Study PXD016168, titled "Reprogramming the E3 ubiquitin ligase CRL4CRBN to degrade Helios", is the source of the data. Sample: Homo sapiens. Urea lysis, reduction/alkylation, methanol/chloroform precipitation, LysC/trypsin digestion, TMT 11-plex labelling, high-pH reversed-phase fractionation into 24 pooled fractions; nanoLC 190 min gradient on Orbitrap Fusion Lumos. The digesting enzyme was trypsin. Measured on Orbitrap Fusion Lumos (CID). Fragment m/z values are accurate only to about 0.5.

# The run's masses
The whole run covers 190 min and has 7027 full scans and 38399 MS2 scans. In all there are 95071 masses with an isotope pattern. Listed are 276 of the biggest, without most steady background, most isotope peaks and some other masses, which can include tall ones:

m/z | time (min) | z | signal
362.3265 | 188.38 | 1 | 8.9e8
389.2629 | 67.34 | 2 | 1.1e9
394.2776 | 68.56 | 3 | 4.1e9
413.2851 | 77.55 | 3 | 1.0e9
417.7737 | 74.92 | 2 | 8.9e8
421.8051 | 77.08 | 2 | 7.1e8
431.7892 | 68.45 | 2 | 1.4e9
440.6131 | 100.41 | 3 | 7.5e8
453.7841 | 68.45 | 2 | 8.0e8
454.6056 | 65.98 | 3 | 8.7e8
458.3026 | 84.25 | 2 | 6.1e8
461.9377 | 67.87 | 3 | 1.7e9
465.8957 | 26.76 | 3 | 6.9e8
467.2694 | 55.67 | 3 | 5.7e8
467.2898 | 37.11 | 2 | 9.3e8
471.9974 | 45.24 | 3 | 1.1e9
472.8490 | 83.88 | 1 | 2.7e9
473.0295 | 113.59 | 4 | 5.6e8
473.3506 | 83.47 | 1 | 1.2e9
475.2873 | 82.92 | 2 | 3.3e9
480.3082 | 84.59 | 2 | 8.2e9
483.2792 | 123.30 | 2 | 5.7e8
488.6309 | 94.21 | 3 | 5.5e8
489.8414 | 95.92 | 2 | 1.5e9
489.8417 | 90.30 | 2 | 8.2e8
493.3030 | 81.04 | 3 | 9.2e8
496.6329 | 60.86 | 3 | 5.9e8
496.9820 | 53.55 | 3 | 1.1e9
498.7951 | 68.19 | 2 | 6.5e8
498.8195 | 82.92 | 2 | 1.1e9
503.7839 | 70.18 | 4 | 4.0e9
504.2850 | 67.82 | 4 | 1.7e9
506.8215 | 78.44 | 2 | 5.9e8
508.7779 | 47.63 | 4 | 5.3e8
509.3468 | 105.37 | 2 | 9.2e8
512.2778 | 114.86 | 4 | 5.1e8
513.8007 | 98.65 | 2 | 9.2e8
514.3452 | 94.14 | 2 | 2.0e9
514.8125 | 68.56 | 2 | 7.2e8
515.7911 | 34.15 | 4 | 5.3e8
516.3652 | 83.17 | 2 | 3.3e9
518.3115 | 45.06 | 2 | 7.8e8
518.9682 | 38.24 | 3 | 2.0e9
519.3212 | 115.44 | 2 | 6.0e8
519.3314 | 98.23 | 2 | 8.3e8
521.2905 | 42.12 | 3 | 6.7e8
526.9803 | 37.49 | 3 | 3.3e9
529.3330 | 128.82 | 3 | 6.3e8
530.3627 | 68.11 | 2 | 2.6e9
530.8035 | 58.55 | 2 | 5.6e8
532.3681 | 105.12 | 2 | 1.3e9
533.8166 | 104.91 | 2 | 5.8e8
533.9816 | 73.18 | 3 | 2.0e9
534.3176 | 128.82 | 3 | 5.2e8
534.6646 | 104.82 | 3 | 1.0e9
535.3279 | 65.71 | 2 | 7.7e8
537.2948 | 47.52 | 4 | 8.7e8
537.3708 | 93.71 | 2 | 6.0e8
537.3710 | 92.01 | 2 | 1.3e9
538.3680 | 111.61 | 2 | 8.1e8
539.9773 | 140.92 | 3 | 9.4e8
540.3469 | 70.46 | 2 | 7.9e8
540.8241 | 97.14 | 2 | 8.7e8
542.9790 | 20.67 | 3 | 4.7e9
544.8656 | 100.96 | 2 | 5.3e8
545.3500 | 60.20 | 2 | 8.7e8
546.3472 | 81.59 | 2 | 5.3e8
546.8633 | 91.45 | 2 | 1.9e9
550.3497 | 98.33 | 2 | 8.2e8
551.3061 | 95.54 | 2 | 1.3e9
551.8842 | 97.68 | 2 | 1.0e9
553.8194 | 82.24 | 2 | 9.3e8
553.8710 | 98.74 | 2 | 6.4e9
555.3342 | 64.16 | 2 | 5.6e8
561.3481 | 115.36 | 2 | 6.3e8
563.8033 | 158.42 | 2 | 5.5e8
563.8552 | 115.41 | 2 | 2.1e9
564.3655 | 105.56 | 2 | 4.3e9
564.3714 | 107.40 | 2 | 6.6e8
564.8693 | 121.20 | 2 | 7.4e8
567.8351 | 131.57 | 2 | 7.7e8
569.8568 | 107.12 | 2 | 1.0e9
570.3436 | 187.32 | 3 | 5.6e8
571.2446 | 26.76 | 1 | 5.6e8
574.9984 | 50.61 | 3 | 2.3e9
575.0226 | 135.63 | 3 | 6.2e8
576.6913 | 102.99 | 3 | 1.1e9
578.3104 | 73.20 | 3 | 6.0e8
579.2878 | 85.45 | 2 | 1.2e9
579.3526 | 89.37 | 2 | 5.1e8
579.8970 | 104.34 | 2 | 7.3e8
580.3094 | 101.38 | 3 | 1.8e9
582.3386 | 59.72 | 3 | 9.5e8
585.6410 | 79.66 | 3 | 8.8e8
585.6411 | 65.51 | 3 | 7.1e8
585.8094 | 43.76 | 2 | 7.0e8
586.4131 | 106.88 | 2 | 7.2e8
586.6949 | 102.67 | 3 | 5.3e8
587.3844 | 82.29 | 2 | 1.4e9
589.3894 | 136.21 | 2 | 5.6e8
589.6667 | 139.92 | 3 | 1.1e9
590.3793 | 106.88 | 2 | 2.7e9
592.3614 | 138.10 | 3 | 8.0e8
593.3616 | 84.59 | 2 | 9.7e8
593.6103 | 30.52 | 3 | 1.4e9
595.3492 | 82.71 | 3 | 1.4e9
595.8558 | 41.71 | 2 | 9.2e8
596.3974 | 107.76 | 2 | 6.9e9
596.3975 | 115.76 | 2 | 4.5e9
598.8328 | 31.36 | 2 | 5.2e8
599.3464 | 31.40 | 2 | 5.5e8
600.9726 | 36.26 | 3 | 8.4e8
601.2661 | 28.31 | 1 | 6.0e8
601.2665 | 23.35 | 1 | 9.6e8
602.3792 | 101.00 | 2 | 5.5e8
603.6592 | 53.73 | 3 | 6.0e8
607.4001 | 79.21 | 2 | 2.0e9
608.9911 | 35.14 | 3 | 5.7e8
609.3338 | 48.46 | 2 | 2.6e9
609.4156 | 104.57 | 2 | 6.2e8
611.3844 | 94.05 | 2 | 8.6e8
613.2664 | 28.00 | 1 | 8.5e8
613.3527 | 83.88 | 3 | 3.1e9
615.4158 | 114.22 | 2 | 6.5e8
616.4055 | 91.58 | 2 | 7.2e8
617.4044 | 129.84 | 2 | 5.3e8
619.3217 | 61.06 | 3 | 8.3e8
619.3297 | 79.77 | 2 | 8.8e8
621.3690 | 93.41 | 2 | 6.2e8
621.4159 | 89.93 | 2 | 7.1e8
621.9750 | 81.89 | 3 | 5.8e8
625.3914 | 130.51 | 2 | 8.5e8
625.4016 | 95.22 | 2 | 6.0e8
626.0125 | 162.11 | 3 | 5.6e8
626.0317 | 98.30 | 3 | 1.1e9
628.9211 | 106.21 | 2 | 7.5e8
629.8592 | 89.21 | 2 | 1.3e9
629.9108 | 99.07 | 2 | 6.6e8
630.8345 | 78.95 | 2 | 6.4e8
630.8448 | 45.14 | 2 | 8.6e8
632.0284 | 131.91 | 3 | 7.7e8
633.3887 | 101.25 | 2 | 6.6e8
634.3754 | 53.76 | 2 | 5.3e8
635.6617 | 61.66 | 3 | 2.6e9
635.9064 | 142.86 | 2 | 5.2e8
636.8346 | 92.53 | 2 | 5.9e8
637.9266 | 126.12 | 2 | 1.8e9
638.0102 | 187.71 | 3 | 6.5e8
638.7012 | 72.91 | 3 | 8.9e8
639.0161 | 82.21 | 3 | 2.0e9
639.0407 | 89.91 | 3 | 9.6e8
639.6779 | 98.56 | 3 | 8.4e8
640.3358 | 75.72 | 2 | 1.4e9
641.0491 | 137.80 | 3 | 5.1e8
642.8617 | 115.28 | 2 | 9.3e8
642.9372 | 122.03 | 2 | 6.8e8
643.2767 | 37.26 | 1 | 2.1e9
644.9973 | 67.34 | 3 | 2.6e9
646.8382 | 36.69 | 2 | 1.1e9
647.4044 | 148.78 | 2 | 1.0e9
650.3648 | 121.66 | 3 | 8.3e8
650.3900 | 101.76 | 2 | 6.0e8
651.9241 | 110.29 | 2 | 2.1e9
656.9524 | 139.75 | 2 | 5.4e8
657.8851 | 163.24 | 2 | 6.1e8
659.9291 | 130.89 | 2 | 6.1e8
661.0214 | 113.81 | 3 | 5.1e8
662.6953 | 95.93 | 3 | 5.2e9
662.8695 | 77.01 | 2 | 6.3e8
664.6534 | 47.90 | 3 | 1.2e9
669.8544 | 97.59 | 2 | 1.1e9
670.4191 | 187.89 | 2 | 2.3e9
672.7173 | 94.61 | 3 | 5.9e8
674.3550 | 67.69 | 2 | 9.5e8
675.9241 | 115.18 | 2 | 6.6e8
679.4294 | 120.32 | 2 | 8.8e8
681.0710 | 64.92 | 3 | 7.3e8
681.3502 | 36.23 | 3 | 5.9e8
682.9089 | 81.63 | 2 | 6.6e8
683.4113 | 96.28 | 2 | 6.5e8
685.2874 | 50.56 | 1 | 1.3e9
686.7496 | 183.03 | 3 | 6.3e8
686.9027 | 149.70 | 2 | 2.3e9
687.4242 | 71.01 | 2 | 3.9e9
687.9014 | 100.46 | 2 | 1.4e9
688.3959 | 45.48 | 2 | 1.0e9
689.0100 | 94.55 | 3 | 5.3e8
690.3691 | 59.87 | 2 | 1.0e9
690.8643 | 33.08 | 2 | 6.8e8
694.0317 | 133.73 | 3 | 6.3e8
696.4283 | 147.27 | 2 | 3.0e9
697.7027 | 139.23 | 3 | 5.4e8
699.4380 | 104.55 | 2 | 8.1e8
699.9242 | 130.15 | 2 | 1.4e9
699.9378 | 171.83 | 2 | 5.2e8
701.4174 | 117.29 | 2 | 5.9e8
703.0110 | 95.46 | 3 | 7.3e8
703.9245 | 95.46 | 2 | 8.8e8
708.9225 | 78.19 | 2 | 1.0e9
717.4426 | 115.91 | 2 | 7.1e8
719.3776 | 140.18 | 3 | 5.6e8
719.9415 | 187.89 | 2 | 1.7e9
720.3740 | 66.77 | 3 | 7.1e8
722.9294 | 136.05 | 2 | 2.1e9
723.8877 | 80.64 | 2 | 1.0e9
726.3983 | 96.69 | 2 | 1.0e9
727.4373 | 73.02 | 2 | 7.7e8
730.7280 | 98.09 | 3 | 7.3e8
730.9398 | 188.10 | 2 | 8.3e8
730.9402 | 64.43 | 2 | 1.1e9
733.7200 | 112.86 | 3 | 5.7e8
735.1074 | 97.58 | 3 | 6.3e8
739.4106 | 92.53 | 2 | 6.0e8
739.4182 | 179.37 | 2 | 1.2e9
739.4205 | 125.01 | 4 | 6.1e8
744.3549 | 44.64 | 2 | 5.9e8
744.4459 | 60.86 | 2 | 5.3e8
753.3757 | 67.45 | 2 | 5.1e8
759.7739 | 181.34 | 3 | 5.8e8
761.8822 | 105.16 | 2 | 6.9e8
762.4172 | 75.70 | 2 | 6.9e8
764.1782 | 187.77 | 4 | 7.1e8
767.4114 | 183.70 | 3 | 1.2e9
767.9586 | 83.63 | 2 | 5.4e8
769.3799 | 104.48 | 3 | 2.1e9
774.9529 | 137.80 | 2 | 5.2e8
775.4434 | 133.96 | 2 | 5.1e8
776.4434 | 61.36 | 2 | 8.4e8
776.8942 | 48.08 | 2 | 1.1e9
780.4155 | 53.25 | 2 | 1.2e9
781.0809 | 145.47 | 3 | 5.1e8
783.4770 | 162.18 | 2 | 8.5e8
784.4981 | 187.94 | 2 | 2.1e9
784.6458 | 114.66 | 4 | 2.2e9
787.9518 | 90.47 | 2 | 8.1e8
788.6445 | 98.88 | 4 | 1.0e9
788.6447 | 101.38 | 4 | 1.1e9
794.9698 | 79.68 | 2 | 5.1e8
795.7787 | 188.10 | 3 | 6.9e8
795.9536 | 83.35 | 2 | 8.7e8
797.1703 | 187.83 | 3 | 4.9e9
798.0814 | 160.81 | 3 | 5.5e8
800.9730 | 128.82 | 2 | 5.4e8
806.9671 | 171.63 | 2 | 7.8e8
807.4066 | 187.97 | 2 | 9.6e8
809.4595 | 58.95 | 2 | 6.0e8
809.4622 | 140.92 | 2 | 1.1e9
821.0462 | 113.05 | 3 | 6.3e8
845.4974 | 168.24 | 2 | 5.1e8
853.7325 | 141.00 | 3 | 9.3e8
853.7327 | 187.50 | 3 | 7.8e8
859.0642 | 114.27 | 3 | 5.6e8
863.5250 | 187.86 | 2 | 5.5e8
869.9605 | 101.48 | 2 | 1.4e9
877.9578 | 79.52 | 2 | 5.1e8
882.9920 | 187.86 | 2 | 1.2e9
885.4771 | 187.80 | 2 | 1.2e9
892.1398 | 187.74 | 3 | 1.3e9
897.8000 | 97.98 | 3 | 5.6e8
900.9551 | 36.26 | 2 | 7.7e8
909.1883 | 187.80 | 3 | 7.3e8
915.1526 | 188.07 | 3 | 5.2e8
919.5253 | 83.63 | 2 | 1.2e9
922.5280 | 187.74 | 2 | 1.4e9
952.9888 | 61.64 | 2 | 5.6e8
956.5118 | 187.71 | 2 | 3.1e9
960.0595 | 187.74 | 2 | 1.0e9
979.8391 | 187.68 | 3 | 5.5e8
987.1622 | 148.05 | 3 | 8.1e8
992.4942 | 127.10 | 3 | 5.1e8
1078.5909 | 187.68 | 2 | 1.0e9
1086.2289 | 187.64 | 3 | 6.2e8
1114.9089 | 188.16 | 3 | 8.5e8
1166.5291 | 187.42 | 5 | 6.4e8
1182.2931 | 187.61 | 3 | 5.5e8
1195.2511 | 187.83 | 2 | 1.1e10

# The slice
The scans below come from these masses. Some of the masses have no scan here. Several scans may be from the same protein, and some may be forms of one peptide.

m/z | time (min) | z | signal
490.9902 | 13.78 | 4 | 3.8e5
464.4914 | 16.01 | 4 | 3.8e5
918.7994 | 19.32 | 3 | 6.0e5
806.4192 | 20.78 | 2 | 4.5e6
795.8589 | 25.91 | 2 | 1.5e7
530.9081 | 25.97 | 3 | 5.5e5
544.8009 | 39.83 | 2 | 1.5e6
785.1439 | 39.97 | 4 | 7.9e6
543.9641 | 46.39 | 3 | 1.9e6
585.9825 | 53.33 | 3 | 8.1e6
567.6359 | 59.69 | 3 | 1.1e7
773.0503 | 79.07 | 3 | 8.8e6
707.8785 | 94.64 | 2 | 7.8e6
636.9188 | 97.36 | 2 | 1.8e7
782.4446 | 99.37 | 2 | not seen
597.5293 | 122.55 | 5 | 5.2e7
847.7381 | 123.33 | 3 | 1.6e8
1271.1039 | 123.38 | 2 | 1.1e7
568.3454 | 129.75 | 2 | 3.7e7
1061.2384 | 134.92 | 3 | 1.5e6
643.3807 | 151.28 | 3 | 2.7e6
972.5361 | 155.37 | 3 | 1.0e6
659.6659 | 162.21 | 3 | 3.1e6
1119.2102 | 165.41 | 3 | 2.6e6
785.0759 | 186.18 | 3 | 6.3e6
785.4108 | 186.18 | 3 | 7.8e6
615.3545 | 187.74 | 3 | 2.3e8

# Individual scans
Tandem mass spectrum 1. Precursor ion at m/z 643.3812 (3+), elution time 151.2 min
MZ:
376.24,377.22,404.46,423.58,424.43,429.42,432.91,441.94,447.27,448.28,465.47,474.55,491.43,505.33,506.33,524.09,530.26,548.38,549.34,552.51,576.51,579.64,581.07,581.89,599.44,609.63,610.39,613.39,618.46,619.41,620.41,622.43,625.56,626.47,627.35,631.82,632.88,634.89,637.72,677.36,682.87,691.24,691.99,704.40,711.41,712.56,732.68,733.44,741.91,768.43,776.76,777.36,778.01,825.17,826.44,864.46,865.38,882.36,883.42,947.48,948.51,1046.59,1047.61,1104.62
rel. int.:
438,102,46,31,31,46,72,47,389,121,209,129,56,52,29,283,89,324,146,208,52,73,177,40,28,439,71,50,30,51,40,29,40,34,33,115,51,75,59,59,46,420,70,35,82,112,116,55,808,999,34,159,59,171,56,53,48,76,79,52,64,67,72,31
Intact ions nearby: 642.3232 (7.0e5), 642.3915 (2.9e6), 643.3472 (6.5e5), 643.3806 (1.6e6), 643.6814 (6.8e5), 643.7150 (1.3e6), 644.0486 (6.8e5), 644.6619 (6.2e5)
Matches:
1. (tmt)-YLILGSAVGGGYTAK(tmt): high
Fragment ions: 376.24 [y1], 377.22 [y1+i], 447.27 [y2], 448.28 [y2+i], 465.47 [b7-H2O^2], 474.55 [b7^2], 491.43 [y8^2], 524.09 [b8^2], 530.26 [y3-H2O], 548.38 [y3], 549.34 [y3+i], 552.51 [b9^2], 581.07 [b10^2], 609.63 [b11^2], 619.41 [b3], 691.24 [b12^2], 711.41 [y4], 768.43 [y5], 777.36 [b14^2], 864.46 [y7-H2O], 882.36 [y7], 947.48 [b7], 1046.59 [b8]

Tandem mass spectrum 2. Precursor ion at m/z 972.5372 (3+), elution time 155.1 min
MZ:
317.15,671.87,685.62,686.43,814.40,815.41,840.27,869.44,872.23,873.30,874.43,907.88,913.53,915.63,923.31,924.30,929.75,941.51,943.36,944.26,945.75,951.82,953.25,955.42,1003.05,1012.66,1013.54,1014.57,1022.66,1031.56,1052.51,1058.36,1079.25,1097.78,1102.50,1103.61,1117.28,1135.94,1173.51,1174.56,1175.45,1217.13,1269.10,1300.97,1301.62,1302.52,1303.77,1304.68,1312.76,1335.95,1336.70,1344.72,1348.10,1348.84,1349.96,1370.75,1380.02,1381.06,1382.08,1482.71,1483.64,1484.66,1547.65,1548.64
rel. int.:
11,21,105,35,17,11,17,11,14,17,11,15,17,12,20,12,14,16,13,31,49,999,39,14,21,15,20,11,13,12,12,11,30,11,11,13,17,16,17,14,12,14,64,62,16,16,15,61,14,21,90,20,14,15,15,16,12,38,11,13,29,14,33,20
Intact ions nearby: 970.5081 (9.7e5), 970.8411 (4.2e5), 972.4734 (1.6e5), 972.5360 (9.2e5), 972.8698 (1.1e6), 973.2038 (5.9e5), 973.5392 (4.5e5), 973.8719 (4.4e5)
Matches:
1. (tmt)-SPASIEVVK(tmt)PM(ox)EAASAILSQADAR: fairly high
Fragment ions: 685.62 [b9^2], 1269.10 [b21-H2O^2], 1335.95 [b22^2]

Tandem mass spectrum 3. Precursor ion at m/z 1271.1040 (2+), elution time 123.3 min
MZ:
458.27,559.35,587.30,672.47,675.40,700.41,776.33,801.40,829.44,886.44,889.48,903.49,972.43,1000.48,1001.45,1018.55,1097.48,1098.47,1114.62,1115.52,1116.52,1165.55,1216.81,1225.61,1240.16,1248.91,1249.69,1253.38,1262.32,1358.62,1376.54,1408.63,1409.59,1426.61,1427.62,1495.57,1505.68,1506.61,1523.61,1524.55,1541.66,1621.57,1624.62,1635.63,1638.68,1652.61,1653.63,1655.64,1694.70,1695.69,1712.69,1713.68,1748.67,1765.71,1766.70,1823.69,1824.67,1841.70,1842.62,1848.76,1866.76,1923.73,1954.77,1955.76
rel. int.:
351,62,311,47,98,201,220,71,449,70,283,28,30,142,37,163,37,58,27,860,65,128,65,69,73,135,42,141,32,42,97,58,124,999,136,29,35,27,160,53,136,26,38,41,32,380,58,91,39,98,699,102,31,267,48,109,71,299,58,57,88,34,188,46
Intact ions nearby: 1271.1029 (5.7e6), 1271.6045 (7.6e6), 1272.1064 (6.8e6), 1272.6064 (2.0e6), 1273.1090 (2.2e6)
Matches:
1. (tmt)-LDEIEGNDC(cam)TFEITGNTVER: high
Fragment ions: 458.27 [b2], 559.35 [a3], 587.30 [b3], 672.47 [a4], 675.40 [y6], 700.41 [b4], 776.33 [y7], 801.40 [a5], 829.44 [b5], 886.44 [b6], 889.48 [y8], 972.43 [a7], 1000.48 [b7], 1018.55 [y9], 1097.48 [b8-H2O], 1098.47 [b8-NH3], 1115.52 [b8], 1116.52 [b8+i], 1165.55 [y10], 1358.62 [b10-H2O], 1376.54 [b10], 1408.63 [y12-H2O], 1409.59 [y12-NH3], 1426.61 [y12], 1427.62 [y12+i], 1495.57 [a11], 1505.68 [b11-H2O], 1523.61 [b11], 1541.66 [y13], 1624.62 [a12], 1635.63 [b12-NH3], 1638.68 [y14-NH3], 1652.61 [b12], 1653.63 [b12+i], 1655.64 [y14], 1694.70 [y15-H2O], 1695.69 [y15-NH3], 1712.69 [y15], 1713.68 [y15+i], 1748.67 [b13-NH3], 1765.71 [b13], 1766.70 [b13+i], 1823.69 [y16-H2O], 1841.70 [y16], 1842.62 [y16+i], 1848.76 [b14-H2O], 1866.76 [b14], 1923.73 [b15], 1954.77 [y17], 1955.76 [y17+i]

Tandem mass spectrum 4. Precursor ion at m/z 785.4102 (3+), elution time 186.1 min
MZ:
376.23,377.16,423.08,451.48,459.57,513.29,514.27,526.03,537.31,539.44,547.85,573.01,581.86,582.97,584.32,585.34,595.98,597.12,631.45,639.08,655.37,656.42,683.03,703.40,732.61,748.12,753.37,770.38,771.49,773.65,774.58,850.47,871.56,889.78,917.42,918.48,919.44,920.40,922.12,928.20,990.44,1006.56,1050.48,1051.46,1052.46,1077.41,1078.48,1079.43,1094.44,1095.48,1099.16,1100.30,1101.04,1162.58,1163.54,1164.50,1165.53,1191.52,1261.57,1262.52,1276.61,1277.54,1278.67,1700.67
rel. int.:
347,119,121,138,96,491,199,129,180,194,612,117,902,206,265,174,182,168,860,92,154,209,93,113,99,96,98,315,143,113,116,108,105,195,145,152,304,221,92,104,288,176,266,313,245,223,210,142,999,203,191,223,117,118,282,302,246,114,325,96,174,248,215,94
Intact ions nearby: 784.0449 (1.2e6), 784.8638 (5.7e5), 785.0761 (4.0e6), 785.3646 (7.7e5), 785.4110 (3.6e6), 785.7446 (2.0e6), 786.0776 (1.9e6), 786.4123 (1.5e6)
Matches:
1. (tmt)-LGMTASEMIIC(cam)FDAAHK(tmt) via the M+1 peak: high
Fragment ions: 376.23 [y1], 377.16 [y1+i], 513.29 [y2], 514.27 [y2+i], 526.03 [b8^2], 539.44 [y7^2], 584.32 [y3], 595.98 [y8^2], 639.08 [b10^2], 655.37 [y4], 703.40 [b5], 753.37 [y5-NH3], 770.38 [y5], 771.49 [y5+i], 917.42 [y6], 919.44 [b7], 920.40 [b7+i], 1050.48 [b8], 1077.41 [y7], 1163.54 [b9], 1276.61 [b10]

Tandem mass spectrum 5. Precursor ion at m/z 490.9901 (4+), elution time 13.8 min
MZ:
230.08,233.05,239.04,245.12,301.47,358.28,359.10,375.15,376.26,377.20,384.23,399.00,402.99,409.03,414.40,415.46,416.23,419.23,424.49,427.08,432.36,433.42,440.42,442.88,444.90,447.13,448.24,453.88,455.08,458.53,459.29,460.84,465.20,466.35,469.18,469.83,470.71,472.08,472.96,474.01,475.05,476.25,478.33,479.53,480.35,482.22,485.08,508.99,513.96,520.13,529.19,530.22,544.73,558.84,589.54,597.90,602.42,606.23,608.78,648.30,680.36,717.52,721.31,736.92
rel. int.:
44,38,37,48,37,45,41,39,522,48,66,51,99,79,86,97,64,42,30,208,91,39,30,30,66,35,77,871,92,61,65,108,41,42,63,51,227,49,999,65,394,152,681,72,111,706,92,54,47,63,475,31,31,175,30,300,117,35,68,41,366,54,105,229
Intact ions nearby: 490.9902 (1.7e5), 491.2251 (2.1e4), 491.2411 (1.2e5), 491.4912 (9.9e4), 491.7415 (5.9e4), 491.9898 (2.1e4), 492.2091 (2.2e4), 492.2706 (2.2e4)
Matches:
1. HM(ox)EDTHPDHQDILK(tmt): high
Fragment ions: 376.26 [y1], 377.20 [y1+i], 453.88 [b11^3], 478.33 [y10^3], 529.19 [b4], 530.22 [b4+i], 558.84 [b9^2], 597.90 [y8^2], 602.42 [y3], 680.36 [b11^2], 717.52 [y4], 736.92 [b12^2]

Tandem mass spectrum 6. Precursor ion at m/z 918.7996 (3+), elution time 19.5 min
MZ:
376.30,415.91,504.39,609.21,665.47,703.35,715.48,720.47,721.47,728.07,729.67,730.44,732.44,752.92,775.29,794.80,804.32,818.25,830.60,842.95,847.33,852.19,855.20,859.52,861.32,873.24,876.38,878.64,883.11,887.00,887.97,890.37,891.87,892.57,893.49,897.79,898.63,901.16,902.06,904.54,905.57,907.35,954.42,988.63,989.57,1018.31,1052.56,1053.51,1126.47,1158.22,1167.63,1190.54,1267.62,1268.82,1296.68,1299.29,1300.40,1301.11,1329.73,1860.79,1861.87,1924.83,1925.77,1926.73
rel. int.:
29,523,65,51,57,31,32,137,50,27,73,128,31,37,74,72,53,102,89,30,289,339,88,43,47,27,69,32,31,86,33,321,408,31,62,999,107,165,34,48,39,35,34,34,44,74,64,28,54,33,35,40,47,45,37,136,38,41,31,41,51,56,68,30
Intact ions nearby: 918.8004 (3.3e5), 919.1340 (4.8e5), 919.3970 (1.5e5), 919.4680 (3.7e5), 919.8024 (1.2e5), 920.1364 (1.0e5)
Matches:
1. (tmt)-QK(tmt)N(deam)SGQNLEEDM(ox)GQSEQK(tmt): medium
2. (tmt)-QK(tmt)NSGQN(deam)LEEDM(ox)GQSEQK(tmt): very low
3. (tmt)-QK(tmt)NSGQ(deam)NLEEDM(ox)GQSEQK(tmt): very low
Fragment ions for the first candidate: 376.30 [y1], 415.91 [b3^2], 504.39 [y2], 665.47 [b8^2], 703.35 [y4-NH3], 715.48 [b2], 720.47 [y4], 721.47 [y4+i], 818.25 [y12-H2O^2 or y12-NH3^2], 830.60 [b3], 852.19 [b11^2], 1018.31 [b14^2], 1052.56 [y7], 1053.51 [y7+i], 1167.63 [y8], 1296.68 [y9], 1329.73 [b8], 1924.83 [y15], 1925.77 [y15+i]

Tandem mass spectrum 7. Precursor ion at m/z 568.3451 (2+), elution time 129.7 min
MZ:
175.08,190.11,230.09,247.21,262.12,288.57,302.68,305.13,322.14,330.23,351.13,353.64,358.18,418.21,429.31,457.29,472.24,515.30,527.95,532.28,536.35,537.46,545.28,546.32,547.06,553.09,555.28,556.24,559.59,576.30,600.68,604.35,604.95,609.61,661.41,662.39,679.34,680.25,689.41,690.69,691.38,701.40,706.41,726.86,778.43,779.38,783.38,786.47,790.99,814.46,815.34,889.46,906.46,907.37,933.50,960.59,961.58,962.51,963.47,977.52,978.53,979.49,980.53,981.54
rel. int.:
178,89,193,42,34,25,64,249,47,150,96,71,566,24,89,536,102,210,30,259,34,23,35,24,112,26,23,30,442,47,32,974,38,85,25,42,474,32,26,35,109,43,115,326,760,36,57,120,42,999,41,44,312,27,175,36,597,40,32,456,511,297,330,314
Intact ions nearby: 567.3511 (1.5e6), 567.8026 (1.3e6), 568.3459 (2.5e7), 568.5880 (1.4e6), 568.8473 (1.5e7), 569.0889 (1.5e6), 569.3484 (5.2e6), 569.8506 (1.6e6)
Matches:
1. (tmt)-QVFPLFR: high
Fragment ions: 175.08 [y1], 305.13 [y2-NH3], 322.14 [y2], 330.23 [a1], 358.18 [b1], 418.21 [y3-NH3], 429.31 [a2], 457.29 [b2], 515.30 [y4-NH3], 532.28 [y4], 559.59 [parent-H2O^2], 576.30 [a3], 604.35 [b3], 662.39 [y5-NH3], 679.34 [y5], 680.25 [y5+i], 701.40 [b4], 778.43 [y6], 779.38 [y6+i], 786.47 [a5], 814.46 [b5], 815.34 [b5+i], 933.50 [a6], 961.58 [b6], 962.51 [b6+i]

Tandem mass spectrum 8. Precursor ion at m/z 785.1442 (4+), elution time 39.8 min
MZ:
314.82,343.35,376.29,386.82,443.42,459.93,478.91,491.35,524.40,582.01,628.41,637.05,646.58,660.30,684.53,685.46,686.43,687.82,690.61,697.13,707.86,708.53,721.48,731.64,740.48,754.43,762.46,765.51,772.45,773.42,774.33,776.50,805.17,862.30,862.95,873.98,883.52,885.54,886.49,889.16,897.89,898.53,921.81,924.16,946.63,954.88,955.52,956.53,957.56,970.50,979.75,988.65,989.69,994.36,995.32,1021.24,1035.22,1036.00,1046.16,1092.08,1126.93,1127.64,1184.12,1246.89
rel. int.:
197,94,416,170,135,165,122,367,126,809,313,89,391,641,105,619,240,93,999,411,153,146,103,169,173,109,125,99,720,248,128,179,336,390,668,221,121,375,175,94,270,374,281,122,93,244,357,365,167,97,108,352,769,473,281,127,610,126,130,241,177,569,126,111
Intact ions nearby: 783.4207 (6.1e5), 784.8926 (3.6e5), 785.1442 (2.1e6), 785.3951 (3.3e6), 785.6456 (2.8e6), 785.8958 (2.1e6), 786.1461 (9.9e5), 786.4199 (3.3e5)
Matches:
1. (tmt)-TK(tmt)TEEDETSEDANC(cam)LALSGHDK(tmt): high
Fragment ions: 314.82 [y3^2], 343.35 [y4^2], 376.29 [y1], 443.42 [y6^2], 459.93 [b4^2], 478.91 [y7^2], 491.35 [y2], 524.40 [b5^2], 582.01 [b6^2], 628.41 [y3], 646.58 [b7^2], 685.46 [y4], 686.43 [y4+i], 697.13 [b8^2], 707.86 [y11^2], 740.48 [b9^2], 754.43 [y5-H2O], 765.51 [y12^2], 772.45 [y5], 773.42 [y5+i], 805.17 [b10^2], 862.30 [b11^2], 885.54 [y6], 886.49 [y6+i], 889.16 [b12-H2O^2], 897.89 [b12^2], 921.81 [b21^3], 924.16 [y15^2], 954.88 [b13^2], 956.53 [y7], 957.56 [y7+i], 988.65 [y16^2], 1035.22 [b14^2], 1046.16 [y17^2], 1126.93 [b16^2]

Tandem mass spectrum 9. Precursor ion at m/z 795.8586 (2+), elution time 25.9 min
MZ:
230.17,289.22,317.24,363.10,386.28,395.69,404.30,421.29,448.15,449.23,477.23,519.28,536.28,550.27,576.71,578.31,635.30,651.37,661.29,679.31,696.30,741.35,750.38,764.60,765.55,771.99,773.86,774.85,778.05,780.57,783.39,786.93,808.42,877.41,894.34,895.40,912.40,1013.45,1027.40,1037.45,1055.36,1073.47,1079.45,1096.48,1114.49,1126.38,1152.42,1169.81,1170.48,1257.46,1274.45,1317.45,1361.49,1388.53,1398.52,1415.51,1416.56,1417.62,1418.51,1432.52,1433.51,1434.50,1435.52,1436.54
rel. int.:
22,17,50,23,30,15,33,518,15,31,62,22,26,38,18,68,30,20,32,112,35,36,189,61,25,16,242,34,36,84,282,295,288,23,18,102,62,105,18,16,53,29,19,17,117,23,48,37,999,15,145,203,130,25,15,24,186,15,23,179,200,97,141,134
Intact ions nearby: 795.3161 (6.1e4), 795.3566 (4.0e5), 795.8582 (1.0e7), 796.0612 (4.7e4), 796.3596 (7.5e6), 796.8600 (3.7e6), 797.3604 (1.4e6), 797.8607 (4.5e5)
Matches:
1. (tmt)-SC(cam)TTESC(cam)DFVR: high
Fragment ions: 289.22 [a1], 317.24 [b1], 404.30 [y3-NH3], 421.29 [y3], 449.23 [a2], 477.23 [b2], 519.28 [y4-NH3], 536.28 [y4], 550.27 [a3], 578.31 [b3], 661.29 [b4-H2O], 679.31 [b4], 696.30 [y5], 783.39 [y6], 786.93 [parent-H2O^2], 808.42 [b5], 877.41 [b6-H2O], 894.34 [y7-H2O], 895.40 [b6], 912.40 [y7], 1013.45 [y8], 1037.45 [b7-H2O], 1055.36 [b7], 1096.48 [y9-H2O], 1114.49 [y9], 1152.42 [b8-H2O], 1170.48 [b8], 1257.46 [y10-NH3], 1274.45 [y10], 1317.45 [b9], 1388.53 [a10], 1416.56 [b10], 1417.62 [b10+i]

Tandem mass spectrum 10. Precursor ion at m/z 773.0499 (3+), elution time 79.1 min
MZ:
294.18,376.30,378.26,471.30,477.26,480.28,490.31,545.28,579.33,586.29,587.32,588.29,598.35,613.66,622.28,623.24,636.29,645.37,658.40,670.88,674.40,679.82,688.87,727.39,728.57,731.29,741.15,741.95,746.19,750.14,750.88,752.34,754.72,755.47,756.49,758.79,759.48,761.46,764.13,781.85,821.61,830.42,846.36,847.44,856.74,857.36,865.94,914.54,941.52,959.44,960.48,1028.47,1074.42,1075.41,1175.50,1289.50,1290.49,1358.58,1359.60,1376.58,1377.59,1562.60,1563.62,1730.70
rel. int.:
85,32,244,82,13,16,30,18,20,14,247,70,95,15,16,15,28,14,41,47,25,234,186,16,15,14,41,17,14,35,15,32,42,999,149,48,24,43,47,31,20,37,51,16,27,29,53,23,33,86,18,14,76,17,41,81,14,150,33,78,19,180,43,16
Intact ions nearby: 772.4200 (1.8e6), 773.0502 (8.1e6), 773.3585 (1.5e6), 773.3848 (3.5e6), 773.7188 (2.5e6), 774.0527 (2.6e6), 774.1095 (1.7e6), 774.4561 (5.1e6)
Matches:
1. (tmt)-AEDEGDLDTNSWPAPNK(tmt): high
Fragment ions: 294.18 [y3^2], 376.30 [y1], 378.26 [y5^2], 471.30 [y6^2], 490.31 [y2], 545.28 [b3], 579.33 [b9-H2O^2], 587.32 [y3], 636.29 [b10-H2O^2], 658.40 [y4], 670.88 [y10-H2O^2], 674.40 [b4], 679.82 [y10^2 or b11-H2O^2], 688.87 [b11^2], 731.29 [b5], 755.47 [y5], 756.49 [y5+i], 781.85 [b12^2], 830.42 [b13^2], 846.36 [b6], 847.44 [b6+i], 865.94 [b14^2], 914.54 [b15^2], 941.52 [y6], 959.44 [b7], 960.48 [b7+i], 1074.42 [b8], 1075.41 [b8+i], 1175.50 [b9], 1289.50 [b10], 1290.49 [b10+i], 1358.58 [y10 or b11-H2O], 1376.58 [b11], 1377.59 [b11+i], 1562.60 [b12], 1563.62 [b12+i], 1730.70 [b14]

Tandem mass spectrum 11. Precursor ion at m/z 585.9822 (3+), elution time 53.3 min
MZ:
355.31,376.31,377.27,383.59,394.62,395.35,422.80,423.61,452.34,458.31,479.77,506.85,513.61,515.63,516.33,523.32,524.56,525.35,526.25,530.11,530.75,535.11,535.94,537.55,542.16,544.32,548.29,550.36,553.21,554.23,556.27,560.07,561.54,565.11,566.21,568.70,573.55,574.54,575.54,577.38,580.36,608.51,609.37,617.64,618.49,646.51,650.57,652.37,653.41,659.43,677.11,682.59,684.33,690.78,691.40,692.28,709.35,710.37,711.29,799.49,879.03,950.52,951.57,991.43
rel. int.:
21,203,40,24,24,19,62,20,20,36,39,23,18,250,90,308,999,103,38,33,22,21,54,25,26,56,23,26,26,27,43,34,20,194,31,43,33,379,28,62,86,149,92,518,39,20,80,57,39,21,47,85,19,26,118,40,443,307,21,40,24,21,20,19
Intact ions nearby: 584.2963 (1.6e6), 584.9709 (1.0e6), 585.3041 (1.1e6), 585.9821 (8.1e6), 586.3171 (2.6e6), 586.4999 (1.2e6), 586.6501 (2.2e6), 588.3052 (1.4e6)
Matches:
1. (tmt)-QSYTPPSNEFK(tmt): high
Fragment ions: 376.31 [y1], 377.27 [y1+i], 523.32 [y2], 524.56 [y7^2], 574.54 [y8^2], 608.51 [b9-H2O^2], 617.64 [b9^2], 652.37 [y3], 709.35 [b4], 950.52 [y6]

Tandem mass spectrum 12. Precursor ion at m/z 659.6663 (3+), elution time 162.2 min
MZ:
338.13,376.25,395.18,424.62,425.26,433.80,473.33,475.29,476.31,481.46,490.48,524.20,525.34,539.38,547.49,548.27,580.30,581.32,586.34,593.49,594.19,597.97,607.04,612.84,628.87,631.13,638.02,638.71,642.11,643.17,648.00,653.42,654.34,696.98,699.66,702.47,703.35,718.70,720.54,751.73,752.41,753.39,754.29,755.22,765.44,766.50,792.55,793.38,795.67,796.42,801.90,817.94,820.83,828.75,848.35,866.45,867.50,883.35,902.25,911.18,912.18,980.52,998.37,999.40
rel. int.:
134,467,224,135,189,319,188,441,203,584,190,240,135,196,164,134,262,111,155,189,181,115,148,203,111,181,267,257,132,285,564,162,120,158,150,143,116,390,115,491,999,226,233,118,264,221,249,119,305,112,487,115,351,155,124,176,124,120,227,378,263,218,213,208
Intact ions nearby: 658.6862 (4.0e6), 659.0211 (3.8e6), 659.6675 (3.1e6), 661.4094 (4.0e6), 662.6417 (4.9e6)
Matches:
1. (tmt)-AAFFVTLDETEEGYR: high
Fragment ions: 338.13 [y2], 395.18 [y3], 481.46 [b7-H2O^2], 490.48 [b7^2], 524.20 [y4], 607.04 [y10^2], 653.42 [y5], 754.29 [y6], 755.22 [y6+i], 765.44 [b5], 820.83 [b13^2], 866.45 [b6], 867.50 [b6+i], 883.35 [y7], 902.25 [b14^2], 998.37 [y8]

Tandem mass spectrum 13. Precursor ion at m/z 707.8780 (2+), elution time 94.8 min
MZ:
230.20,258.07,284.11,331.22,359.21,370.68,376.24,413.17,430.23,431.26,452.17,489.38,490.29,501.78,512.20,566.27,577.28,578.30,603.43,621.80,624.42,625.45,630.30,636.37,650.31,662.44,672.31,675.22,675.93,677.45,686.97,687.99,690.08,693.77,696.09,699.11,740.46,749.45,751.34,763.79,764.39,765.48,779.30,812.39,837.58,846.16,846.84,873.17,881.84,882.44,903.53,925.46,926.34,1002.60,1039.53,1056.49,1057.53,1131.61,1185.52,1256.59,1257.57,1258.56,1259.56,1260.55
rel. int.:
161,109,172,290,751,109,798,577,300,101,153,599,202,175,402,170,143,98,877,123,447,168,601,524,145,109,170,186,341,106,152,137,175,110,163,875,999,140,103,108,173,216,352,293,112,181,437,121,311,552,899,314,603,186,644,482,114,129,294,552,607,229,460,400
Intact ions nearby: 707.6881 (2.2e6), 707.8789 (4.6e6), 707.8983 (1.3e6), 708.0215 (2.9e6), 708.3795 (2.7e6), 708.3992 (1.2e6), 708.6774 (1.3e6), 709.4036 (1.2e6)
Matches:
1. (tmt)-EMC(cam)EFLK(tmt): high
Fragment ions: 331.22 [a1], 359.21 [b1], 376.24 [y1], 489.38 [y2], 636.37 [y3], 650.31 [b3], 699.11 [parent-H2O^2], 751.34 [a4], 765.48 [y4], 779.30 [b4], 925.46 [y5], 926.34 [b5], 1039.53 [b6], 1056.49 [y6], 1057.53 [y6+i]

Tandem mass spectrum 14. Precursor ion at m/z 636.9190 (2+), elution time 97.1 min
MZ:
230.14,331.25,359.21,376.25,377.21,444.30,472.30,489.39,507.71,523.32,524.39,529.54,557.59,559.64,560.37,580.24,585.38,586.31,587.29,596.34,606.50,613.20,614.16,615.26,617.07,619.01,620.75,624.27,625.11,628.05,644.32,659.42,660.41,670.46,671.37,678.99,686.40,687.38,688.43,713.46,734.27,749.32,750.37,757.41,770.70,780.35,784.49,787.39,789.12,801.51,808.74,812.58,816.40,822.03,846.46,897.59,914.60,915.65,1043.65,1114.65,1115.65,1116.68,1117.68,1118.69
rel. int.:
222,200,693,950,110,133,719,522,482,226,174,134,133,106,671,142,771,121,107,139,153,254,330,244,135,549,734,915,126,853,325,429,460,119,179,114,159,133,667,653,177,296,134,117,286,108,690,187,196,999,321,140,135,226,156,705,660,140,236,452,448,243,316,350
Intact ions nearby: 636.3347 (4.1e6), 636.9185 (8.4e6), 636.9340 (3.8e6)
Matches:
1. (tmt)-EILQAIK(tmt): fairly high
2. (tmt)-ELLQALK(tmt): very low
Fragment ions for the first candidate: 331.25 [a1], 359.21 [b1], 376.25 [y1], 377.21 [y1+i], 444.30 [a2], 472.30 [b2], 489.39 [y2], 560.37 [y3], 585.38 [b3], 586.31 [b3+i], 628.05 [parent-H2O^2], 670.46 [y4-H2O], 688.43 [y4], 713.46 [b4], 784.49 [b5], 801.51 [y5], 897.59 [b6], 914.60 [y6], 915.65 [y6+i]

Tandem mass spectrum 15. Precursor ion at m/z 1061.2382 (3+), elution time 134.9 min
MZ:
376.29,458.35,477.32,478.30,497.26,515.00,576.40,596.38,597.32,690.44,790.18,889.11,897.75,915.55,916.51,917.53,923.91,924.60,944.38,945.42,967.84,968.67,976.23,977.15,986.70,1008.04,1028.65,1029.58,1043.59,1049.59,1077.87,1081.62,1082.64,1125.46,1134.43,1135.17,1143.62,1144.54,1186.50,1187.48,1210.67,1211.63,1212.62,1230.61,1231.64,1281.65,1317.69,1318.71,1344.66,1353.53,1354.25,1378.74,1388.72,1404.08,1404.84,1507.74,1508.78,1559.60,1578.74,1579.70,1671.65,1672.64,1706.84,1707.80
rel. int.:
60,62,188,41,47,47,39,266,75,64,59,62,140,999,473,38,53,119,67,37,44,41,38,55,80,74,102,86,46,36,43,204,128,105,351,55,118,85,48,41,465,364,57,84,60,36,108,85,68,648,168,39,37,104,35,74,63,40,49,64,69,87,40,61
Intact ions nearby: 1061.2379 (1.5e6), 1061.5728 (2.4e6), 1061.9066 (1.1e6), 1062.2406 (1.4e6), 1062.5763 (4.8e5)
Matches:
1. (tmt)-LGPVPSSTIEPAEAQSASSDLPQNVTK(tmt): high
Fragment ions: 376.29 [y1], 458.35 [y6^2], 477.32 [y2], 478.30 [y2+i], 497.26 [b3], 515.00 [y7^2], 576.40 [y3], 596.38 [b4], 597.32 [b4+i], 690.44 [y4], 897.75 [b16^2], 915.55 [y6], 916.51 [y6+i], 986.70 [y17^2], 1028.65 [y7], 1081.62 [b9], 1082.64 [b9+i], 1134.43 [b21^2], 1143.62 [y8], 1144.54 [y8+i], 1210.67 [b10], 1211.63 [b10+i], 1230.61 [y9], 1231.64 [y9+i], 1317.69 [y10], 1318.71 [y10+i], 1353.53 [b25^2], 1378.74 [b12], 1388.72 [y11], 1404.08 [b26^2], 1507.74 [b13], 1508.78 [b13+i], 1578.74 [b14], 1706.84 [b15]

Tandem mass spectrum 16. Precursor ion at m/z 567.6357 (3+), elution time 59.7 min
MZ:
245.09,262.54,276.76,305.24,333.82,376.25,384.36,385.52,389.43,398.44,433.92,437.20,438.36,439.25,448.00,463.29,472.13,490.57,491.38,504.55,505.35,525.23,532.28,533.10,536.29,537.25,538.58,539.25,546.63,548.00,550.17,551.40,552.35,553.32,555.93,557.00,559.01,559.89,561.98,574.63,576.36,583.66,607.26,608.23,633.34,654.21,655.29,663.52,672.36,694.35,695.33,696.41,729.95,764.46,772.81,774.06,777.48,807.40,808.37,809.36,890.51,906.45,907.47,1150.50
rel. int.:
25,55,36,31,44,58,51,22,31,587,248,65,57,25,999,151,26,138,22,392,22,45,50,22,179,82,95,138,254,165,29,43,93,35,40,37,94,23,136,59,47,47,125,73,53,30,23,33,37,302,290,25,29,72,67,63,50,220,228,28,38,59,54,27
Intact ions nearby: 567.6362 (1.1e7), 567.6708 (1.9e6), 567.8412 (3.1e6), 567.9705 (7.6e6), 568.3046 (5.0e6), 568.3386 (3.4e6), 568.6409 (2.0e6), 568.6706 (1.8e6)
Matches:
1. (tmt)-QGHGGEVISAVFDR: high
Fragment ions: 305.24 [b4^2], 398.44 [b6^2], 437.20 [y3], 448.00 [b7^2], 504.55 [b8^2], 536.29 [y4], 537.25 [y4+i], 539.25 [b9-NH3^2 or b9-H2O^2], 546.63 [y10^2], 548.00 [b9^2], 552.35 [b3], 553.32 [b3+i], 561.98 [parent-H2O^3], 607.26 [y5], 672.36 [y13^2], 694.35 [y6], 777.48 [b6-H2O], 807.40 [y7], 906.45 [y8]

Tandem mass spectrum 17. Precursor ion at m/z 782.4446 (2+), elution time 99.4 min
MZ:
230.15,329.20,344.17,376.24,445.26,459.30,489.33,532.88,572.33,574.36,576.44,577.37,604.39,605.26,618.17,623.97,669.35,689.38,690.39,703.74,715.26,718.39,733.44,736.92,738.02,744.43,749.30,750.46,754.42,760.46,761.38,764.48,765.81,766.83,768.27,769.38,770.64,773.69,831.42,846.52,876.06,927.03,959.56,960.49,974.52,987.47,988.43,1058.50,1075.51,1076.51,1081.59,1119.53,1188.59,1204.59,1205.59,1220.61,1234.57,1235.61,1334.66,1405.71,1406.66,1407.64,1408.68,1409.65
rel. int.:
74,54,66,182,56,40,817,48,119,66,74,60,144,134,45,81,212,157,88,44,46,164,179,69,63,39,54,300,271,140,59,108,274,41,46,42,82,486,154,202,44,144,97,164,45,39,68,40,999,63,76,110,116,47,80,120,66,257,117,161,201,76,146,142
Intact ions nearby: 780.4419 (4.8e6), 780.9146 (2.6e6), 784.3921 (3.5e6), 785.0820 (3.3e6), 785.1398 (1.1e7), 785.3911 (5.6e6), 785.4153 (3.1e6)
Matches:
1. (tmt)-NTC(cam)IIEDLK(tmt): high
Fragment ions: 344.17 [b1], 376.24 [y1], 445.26 [b2], 489.33 [y2], 604.39 [y3], 605.26 [b3], 718.39 [b4], 733.44 [y4], 773.69 [parent-H2O^2], 831.42 [b5], 846.52 [y5], 959.56 [y6], 960.49 [b6], 1058.50 [b7-NH3], 1075.51 [b7], 1076.51 [b7+i], 1119.53 [y7], 1188.59 [b8], 1220.61 [y8]

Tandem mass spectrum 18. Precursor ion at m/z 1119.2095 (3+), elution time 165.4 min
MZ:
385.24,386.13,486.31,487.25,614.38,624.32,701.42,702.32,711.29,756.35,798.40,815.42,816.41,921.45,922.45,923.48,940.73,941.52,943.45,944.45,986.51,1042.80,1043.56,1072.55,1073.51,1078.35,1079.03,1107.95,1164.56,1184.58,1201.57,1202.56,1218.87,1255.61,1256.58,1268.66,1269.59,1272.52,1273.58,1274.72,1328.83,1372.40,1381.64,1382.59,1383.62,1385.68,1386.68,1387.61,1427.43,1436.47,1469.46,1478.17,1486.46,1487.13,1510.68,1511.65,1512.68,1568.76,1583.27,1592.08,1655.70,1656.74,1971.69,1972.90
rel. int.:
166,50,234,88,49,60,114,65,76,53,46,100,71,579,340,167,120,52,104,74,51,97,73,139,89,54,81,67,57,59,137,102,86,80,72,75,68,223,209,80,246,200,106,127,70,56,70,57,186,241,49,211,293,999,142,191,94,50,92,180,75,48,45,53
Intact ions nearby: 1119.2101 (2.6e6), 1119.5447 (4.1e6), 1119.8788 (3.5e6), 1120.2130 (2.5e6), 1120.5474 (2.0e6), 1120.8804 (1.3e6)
Matches:
1. (tmt)-YAC(cam)SPLPSYLEGSGC(cam)VIAEEQNSQTPLR: high
Fragment ions: 385.24 [y3], 386.13 [y3+i], 486.31 [y4], 487.25 [y4+i], 614.38 [y5], 624.32 [b3], 701.42 [y6], 702.32 [y6+i], 711.29 [b4], 798.40 [y7-NH3], 815.42 [y7], 921.45 [b6], 922.45 [b6+i], 943.45 [y8], 944.45 [y8+i], 1042.80 [b17^2], 1072.55 [y9], 1073.51 [y9+i], 1184.58 [y10-NH3], 1201.57 [y10], 1202.56 [y10+i], 1255.61 [y11-NH3], 1256.58 [y11-NH3+i], 1268.66 [b9], 1269.59 [b9+i], 1272.52 [y11], 1273.58 [y11+i], 1381.64 [b10], 1385.68 [y12], 1486.46 [b25^2], 1510.68 [b11]

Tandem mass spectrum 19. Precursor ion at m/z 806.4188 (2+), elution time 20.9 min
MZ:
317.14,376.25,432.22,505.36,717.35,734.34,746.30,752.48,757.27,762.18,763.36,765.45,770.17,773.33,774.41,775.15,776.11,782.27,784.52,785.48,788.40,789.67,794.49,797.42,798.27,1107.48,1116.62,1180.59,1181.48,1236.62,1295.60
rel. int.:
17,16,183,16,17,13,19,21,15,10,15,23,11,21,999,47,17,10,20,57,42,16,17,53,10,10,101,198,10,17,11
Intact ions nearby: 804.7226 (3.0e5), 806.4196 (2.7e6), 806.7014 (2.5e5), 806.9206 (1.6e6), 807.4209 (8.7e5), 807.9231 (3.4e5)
Matches:
1. (tmt)-SN(deam)GQTIM(ox)EEK(tmt): low
Fragment ions: 376.25 [y1], 432.22 [b2], 797.42 [parent-H2O^2], 1107.48 [b8], 1180.59 [y8], 1181.48 [y8+i]

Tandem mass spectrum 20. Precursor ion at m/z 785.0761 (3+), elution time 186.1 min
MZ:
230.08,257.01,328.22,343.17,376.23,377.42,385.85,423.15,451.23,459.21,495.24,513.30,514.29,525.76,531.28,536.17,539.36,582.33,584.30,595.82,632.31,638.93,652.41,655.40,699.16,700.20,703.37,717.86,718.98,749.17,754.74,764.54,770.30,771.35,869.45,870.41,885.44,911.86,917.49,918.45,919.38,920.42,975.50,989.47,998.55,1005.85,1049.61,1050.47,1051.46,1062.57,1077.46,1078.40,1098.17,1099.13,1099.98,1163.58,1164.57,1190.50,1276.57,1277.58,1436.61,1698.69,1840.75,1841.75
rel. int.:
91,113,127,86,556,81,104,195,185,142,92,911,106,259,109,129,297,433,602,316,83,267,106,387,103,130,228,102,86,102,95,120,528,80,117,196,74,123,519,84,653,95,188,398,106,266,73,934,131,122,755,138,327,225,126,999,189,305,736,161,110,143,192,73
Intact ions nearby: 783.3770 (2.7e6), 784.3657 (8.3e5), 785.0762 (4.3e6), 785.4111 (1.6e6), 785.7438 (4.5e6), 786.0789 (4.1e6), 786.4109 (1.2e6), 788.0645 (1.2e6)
Matches:
1. (tmt)-LGMTASEMIIC(cam)FDAAHK(tmt): high
Fragment ions: 328.22 [y4^2], 343.17 [b1], 376.23 [y1], 377.42 [y1+i], 385.85 [y5^2], 459.21 [y6^2], 495.24 [y2-H2O], 513.30 [y2], 514.29 [y2+i], 525.76 [b8^2], 531.28 [b3], 539.36 [y7^2], 582.33 [b9^2], 584.30 [y3], 595.82 [y8^2], 632.31 [b4], 638.93 [b10^2], 652.41 [y9^2], 655.40 [y4], 703.37 [b5], 717.86 [y10^2], 770.30 [y5], 771.35 [y5+i], 885.44 [b14^2], 911.86 [y14^2 or b15-H2O^2], 917.49 [y6], 918.45 [y6+i], 919.38 [b7], 920.42 [b7+i], 989.47 [b16^2], 1005.85 [y16^2], 1050.47 [b8], 1051.46 [b8+i], 1077.46 [y7], 1078.40 [y7+i], 1163.58 [b9], 1164.57 [b9+i], 1190.50 [y8], 1276.57 [b10], 1277.58 [b10+i], 1436.61 [b11], 1698.69 [b13], 1840.75 [b15], 1841.75 [b15+i]

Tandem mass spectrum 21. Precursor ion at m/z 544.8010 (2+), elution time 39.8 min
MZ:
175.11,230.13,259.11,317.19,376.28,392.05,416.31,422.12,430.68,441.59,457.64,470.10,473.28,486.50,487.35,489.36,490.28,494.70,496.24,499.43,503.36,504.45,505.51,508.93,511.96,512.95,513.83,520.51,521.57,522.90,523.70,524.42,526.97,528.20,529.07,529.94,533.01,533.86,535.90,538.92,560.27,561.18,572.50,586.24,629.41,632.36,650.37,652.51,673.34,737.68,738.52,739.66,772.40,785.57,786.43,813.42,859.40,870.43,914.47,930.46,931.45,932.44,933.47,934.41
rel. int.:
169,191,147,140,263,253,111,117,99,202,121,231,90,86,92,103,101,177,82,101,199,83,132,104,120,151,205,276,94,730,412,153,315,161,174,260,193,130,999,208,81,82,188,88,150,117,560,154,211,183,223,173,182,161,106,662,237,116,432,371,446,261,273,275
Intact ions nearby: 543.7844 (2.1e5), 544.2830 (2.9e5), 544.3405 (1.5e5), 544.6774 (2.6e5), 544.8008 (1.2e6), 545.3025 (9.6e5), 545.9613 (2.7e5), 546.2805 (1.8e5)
Matches:
1. (tmt)-SVSFYTR: high
Fragment ions: 175.11 [y1], 259.11 [y2-NH3], 317.19 [b1], 416.31 [b2], 503.36 [b3], 504.45 [b3+i], 535.90 [parent-H2O^2], 586.24 [y4], 632.36 [b4-H2O], 650.37 [b4], 673.34 [y5], 772.40 [y6], 813.42 [b5], 914.47 [b6]

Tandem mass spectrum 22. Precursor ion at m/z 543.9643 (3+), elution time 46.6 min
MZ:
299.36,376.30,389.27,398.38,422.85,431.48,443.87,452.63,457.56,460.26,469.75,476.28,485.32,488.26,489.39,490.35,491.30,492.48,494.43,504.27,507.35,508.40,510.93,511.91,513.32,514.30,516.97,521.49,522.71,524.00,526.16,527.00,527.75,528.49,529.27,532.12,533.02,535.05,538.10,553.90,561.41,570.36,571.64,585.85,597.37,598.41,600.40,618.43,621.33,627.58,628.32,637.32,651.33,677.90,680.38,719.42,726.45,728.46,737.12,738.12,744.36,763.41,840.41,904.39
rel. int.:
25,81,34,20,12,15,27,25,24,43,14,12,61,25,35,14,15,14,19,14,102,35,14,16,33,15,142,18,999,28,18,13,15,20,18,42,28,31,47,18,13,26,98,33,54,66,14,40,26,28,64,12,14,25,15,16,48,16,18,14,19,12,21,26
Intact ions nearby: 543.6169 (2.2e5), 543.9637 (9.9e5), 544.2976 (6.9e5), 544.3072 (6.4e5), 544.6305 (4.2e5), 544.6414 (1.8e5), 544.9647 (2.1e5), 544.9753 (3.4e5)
Matches:
1. (tmt)-IAALQC(cam)M(ox)HALTR: high
Fragment ions: 389.27 [y3], 452.63 [y7^2], 460.26 [y4], 485.32 [b3], 516.97 [y8^2], 585.85 [b8^2], 597.37 [y5], 598.41 [b4], 621.33 [b9^2], 677.90 [b10^2], 726.45 [b5], 904.39 [y7]

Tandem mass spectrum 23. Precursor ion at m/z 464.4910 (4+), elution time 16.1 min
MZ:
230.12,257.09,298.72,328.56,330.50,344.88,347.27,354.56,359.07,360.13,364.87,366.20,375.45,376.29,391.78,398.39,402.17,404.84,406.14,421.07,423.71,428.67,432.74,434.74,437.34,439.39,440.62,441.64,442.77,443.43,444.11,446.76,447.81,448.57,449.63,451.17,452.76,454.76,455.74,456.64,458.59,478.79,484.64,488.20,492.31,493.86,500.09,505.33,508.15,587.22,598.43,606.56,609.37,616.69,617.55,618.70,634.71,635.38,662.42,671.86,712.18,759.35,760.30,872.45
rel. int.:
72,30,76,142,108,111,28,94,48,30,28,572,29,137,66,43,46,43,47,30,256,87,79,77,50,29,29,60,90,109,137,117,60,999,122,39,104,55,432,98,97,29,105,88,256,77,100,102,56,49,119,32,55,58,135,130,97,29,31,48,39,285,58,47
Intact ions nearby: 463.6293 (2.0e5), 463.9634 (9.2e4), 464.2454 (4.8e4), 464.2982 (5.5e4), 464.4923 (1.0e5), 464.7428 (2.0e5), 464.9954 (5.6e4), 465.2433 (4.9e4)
Matches:
1. (tmt)-EEVGDLHGEM(ox)HK(tmt): high
Fragment ions: 328.56 [y6^3], 366.20 [y7^3], 376.29 [y1], 423.71 [y9^3 or y5^2], 488.20 [b2], 492.31 [y6^2], 505.33 [b7^2], 587.22 [b3], 598.43 [b9^2], 606.56 [y8^2], 634.71 [y9^2], 671.86 [b10^2], 759.35 [b5], 760.30 [b5+i], 872.45 [b6]

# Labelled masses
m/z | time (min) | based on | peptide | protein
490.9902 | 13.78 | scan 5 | HM(ox)EDTHPDHQDILK(tmt) | ARHGEF6
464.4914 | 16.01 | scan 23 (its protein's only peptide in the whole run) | (tmt)-EEVGDLHGEM(ox)HK(tmt) | CEP170 (rests on one peptide)
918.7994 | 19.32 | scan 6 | (tmt)-QK(tmt)N(deam)SGQNLEEDM(ox)GQSEQK(tmt) (site uncertain) | GRPEL1
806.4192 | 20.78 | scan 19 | (tmt)-SN(deam)GQTIM(ox)EEK(tmt) (uncertain) | ARHGEF6, if the peptide is right
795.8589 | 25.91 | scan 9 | (tmt)-SC(cam)TTESC(cam)DFVR | CPT1A
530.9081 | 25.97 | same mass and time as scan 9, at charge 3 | (tmt)-SC(cam)TTESC(cam)DFVR | CPT1A
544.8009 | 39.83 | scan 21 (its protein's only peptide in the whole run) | (tmt)-SVSFYTR | PSEN1 (rests on one peptide)
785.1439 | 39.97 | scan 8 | (tmt)-TK(tmt)TEEDETSEDANC(cam)LALSGHDK(tmt) | PAPOLA
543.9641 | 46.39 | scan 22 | (tmt)-IAALQC(cam)M(ox)HALTR | MMS19
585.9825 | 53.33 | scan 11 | (tmt)-QSYTPPSNEFK(tmt) | SCMH1
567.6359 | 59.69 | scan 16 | (tmt)-QGHGGEVISAVFDR | SCMH1
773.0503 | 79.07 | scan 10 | (tmt)-AEDEGDLDTNSWPAPNK(tmt) | SMG8
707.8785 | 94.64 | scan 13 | (tmt)-EMC(cam)EFLK(tmt) | CEP290
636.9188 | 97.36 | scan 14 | (tmt)-EILQAIK(tmt) | CEP290 (or a close relative)
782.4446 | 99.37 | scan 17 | (tmt)-NTC(cam)IIEDLK(tmt) | CEP290
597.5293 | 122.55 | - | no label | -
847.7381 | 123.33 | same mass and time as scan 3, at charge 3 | (tmt)-LDEIEGNDC(cam)TFEITGNTVER | ARHGEF6
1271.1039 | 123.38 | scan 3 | (tmt)-LDEIEGNDC(cam)TFEITGNTVER | ARHGEF6
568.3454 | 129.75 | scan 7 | (tmt)-QVFPLFR | SMG8
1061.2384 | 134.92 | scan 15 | (tmt)-LGPVPSSTIEPAEAQSASSDLPQNVTK(tmt) | RBM26
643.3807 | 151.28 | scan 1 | (tmt)-YLILGSAVGGGYTAK(tmt) | OPA1
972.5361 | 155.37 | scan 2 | (tmt)-SPASIEVVK(tmt)PM(ox)EAASAILSQADAR | GNL3
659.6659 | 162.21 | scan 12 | (tmt)-AAFFVTLDETEEGYR | CPT1A
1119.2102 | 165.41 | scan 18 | (tmt)-YAC(cam)SPLPSYLEGSGC(cam)VIAEEQNSQTPLR | NUP98
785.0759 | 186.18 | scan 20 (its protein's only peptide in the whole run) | (tmt)-LGMTASEMIIC(cam)FDAAHK(tmt) | KBTBD8 (rests on one peptide)
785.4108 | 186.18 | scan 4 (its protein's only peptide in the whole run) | (tmt)-LGMTASEMIIC(cam)FDAAHK(tmt) via the M+1 peak | KBTBD8 (rests on one peptide)
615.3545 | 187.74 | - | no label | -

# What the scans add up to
- Scans 3 and 5: 2 peptides of Rho guanine nucleotide exchange factor 6 (ARHGEF6, Q15052). These scans cover residues 393-406 and 506-525 of its 776 residues. Scan 19 may belong here too.
- Scans 7 and 10: 2 peptides of Nonsense-mediated mRNA decay factor SMG8 (SMG8, Q8ND04). These scans cover residues 75-81 and 806-822 of its 991 residues.
- Scans 9 and 12: 2 peptides of Carnitine O-palmitoyltransferase 1, liver isoform (CPT1A, P50416). These scans cover residues 414-428 and 607-617 of its 773 residues.
- Scans 11 and 16: 2 peptides of Polycomb protein SCMH1 (SCMH1, Q96GD3). These scans cover residues 49-59 and 417-430 of its 660 residues.
- Scans 13, 14 and 17: 3 peptides of Centrosomal protein of 290 kDa (CEP290, O15078). These scans cover residues 381-389, 653-659 and 2098-2104 of its 2479 residues. 1 of the peptides could also come from a close relative.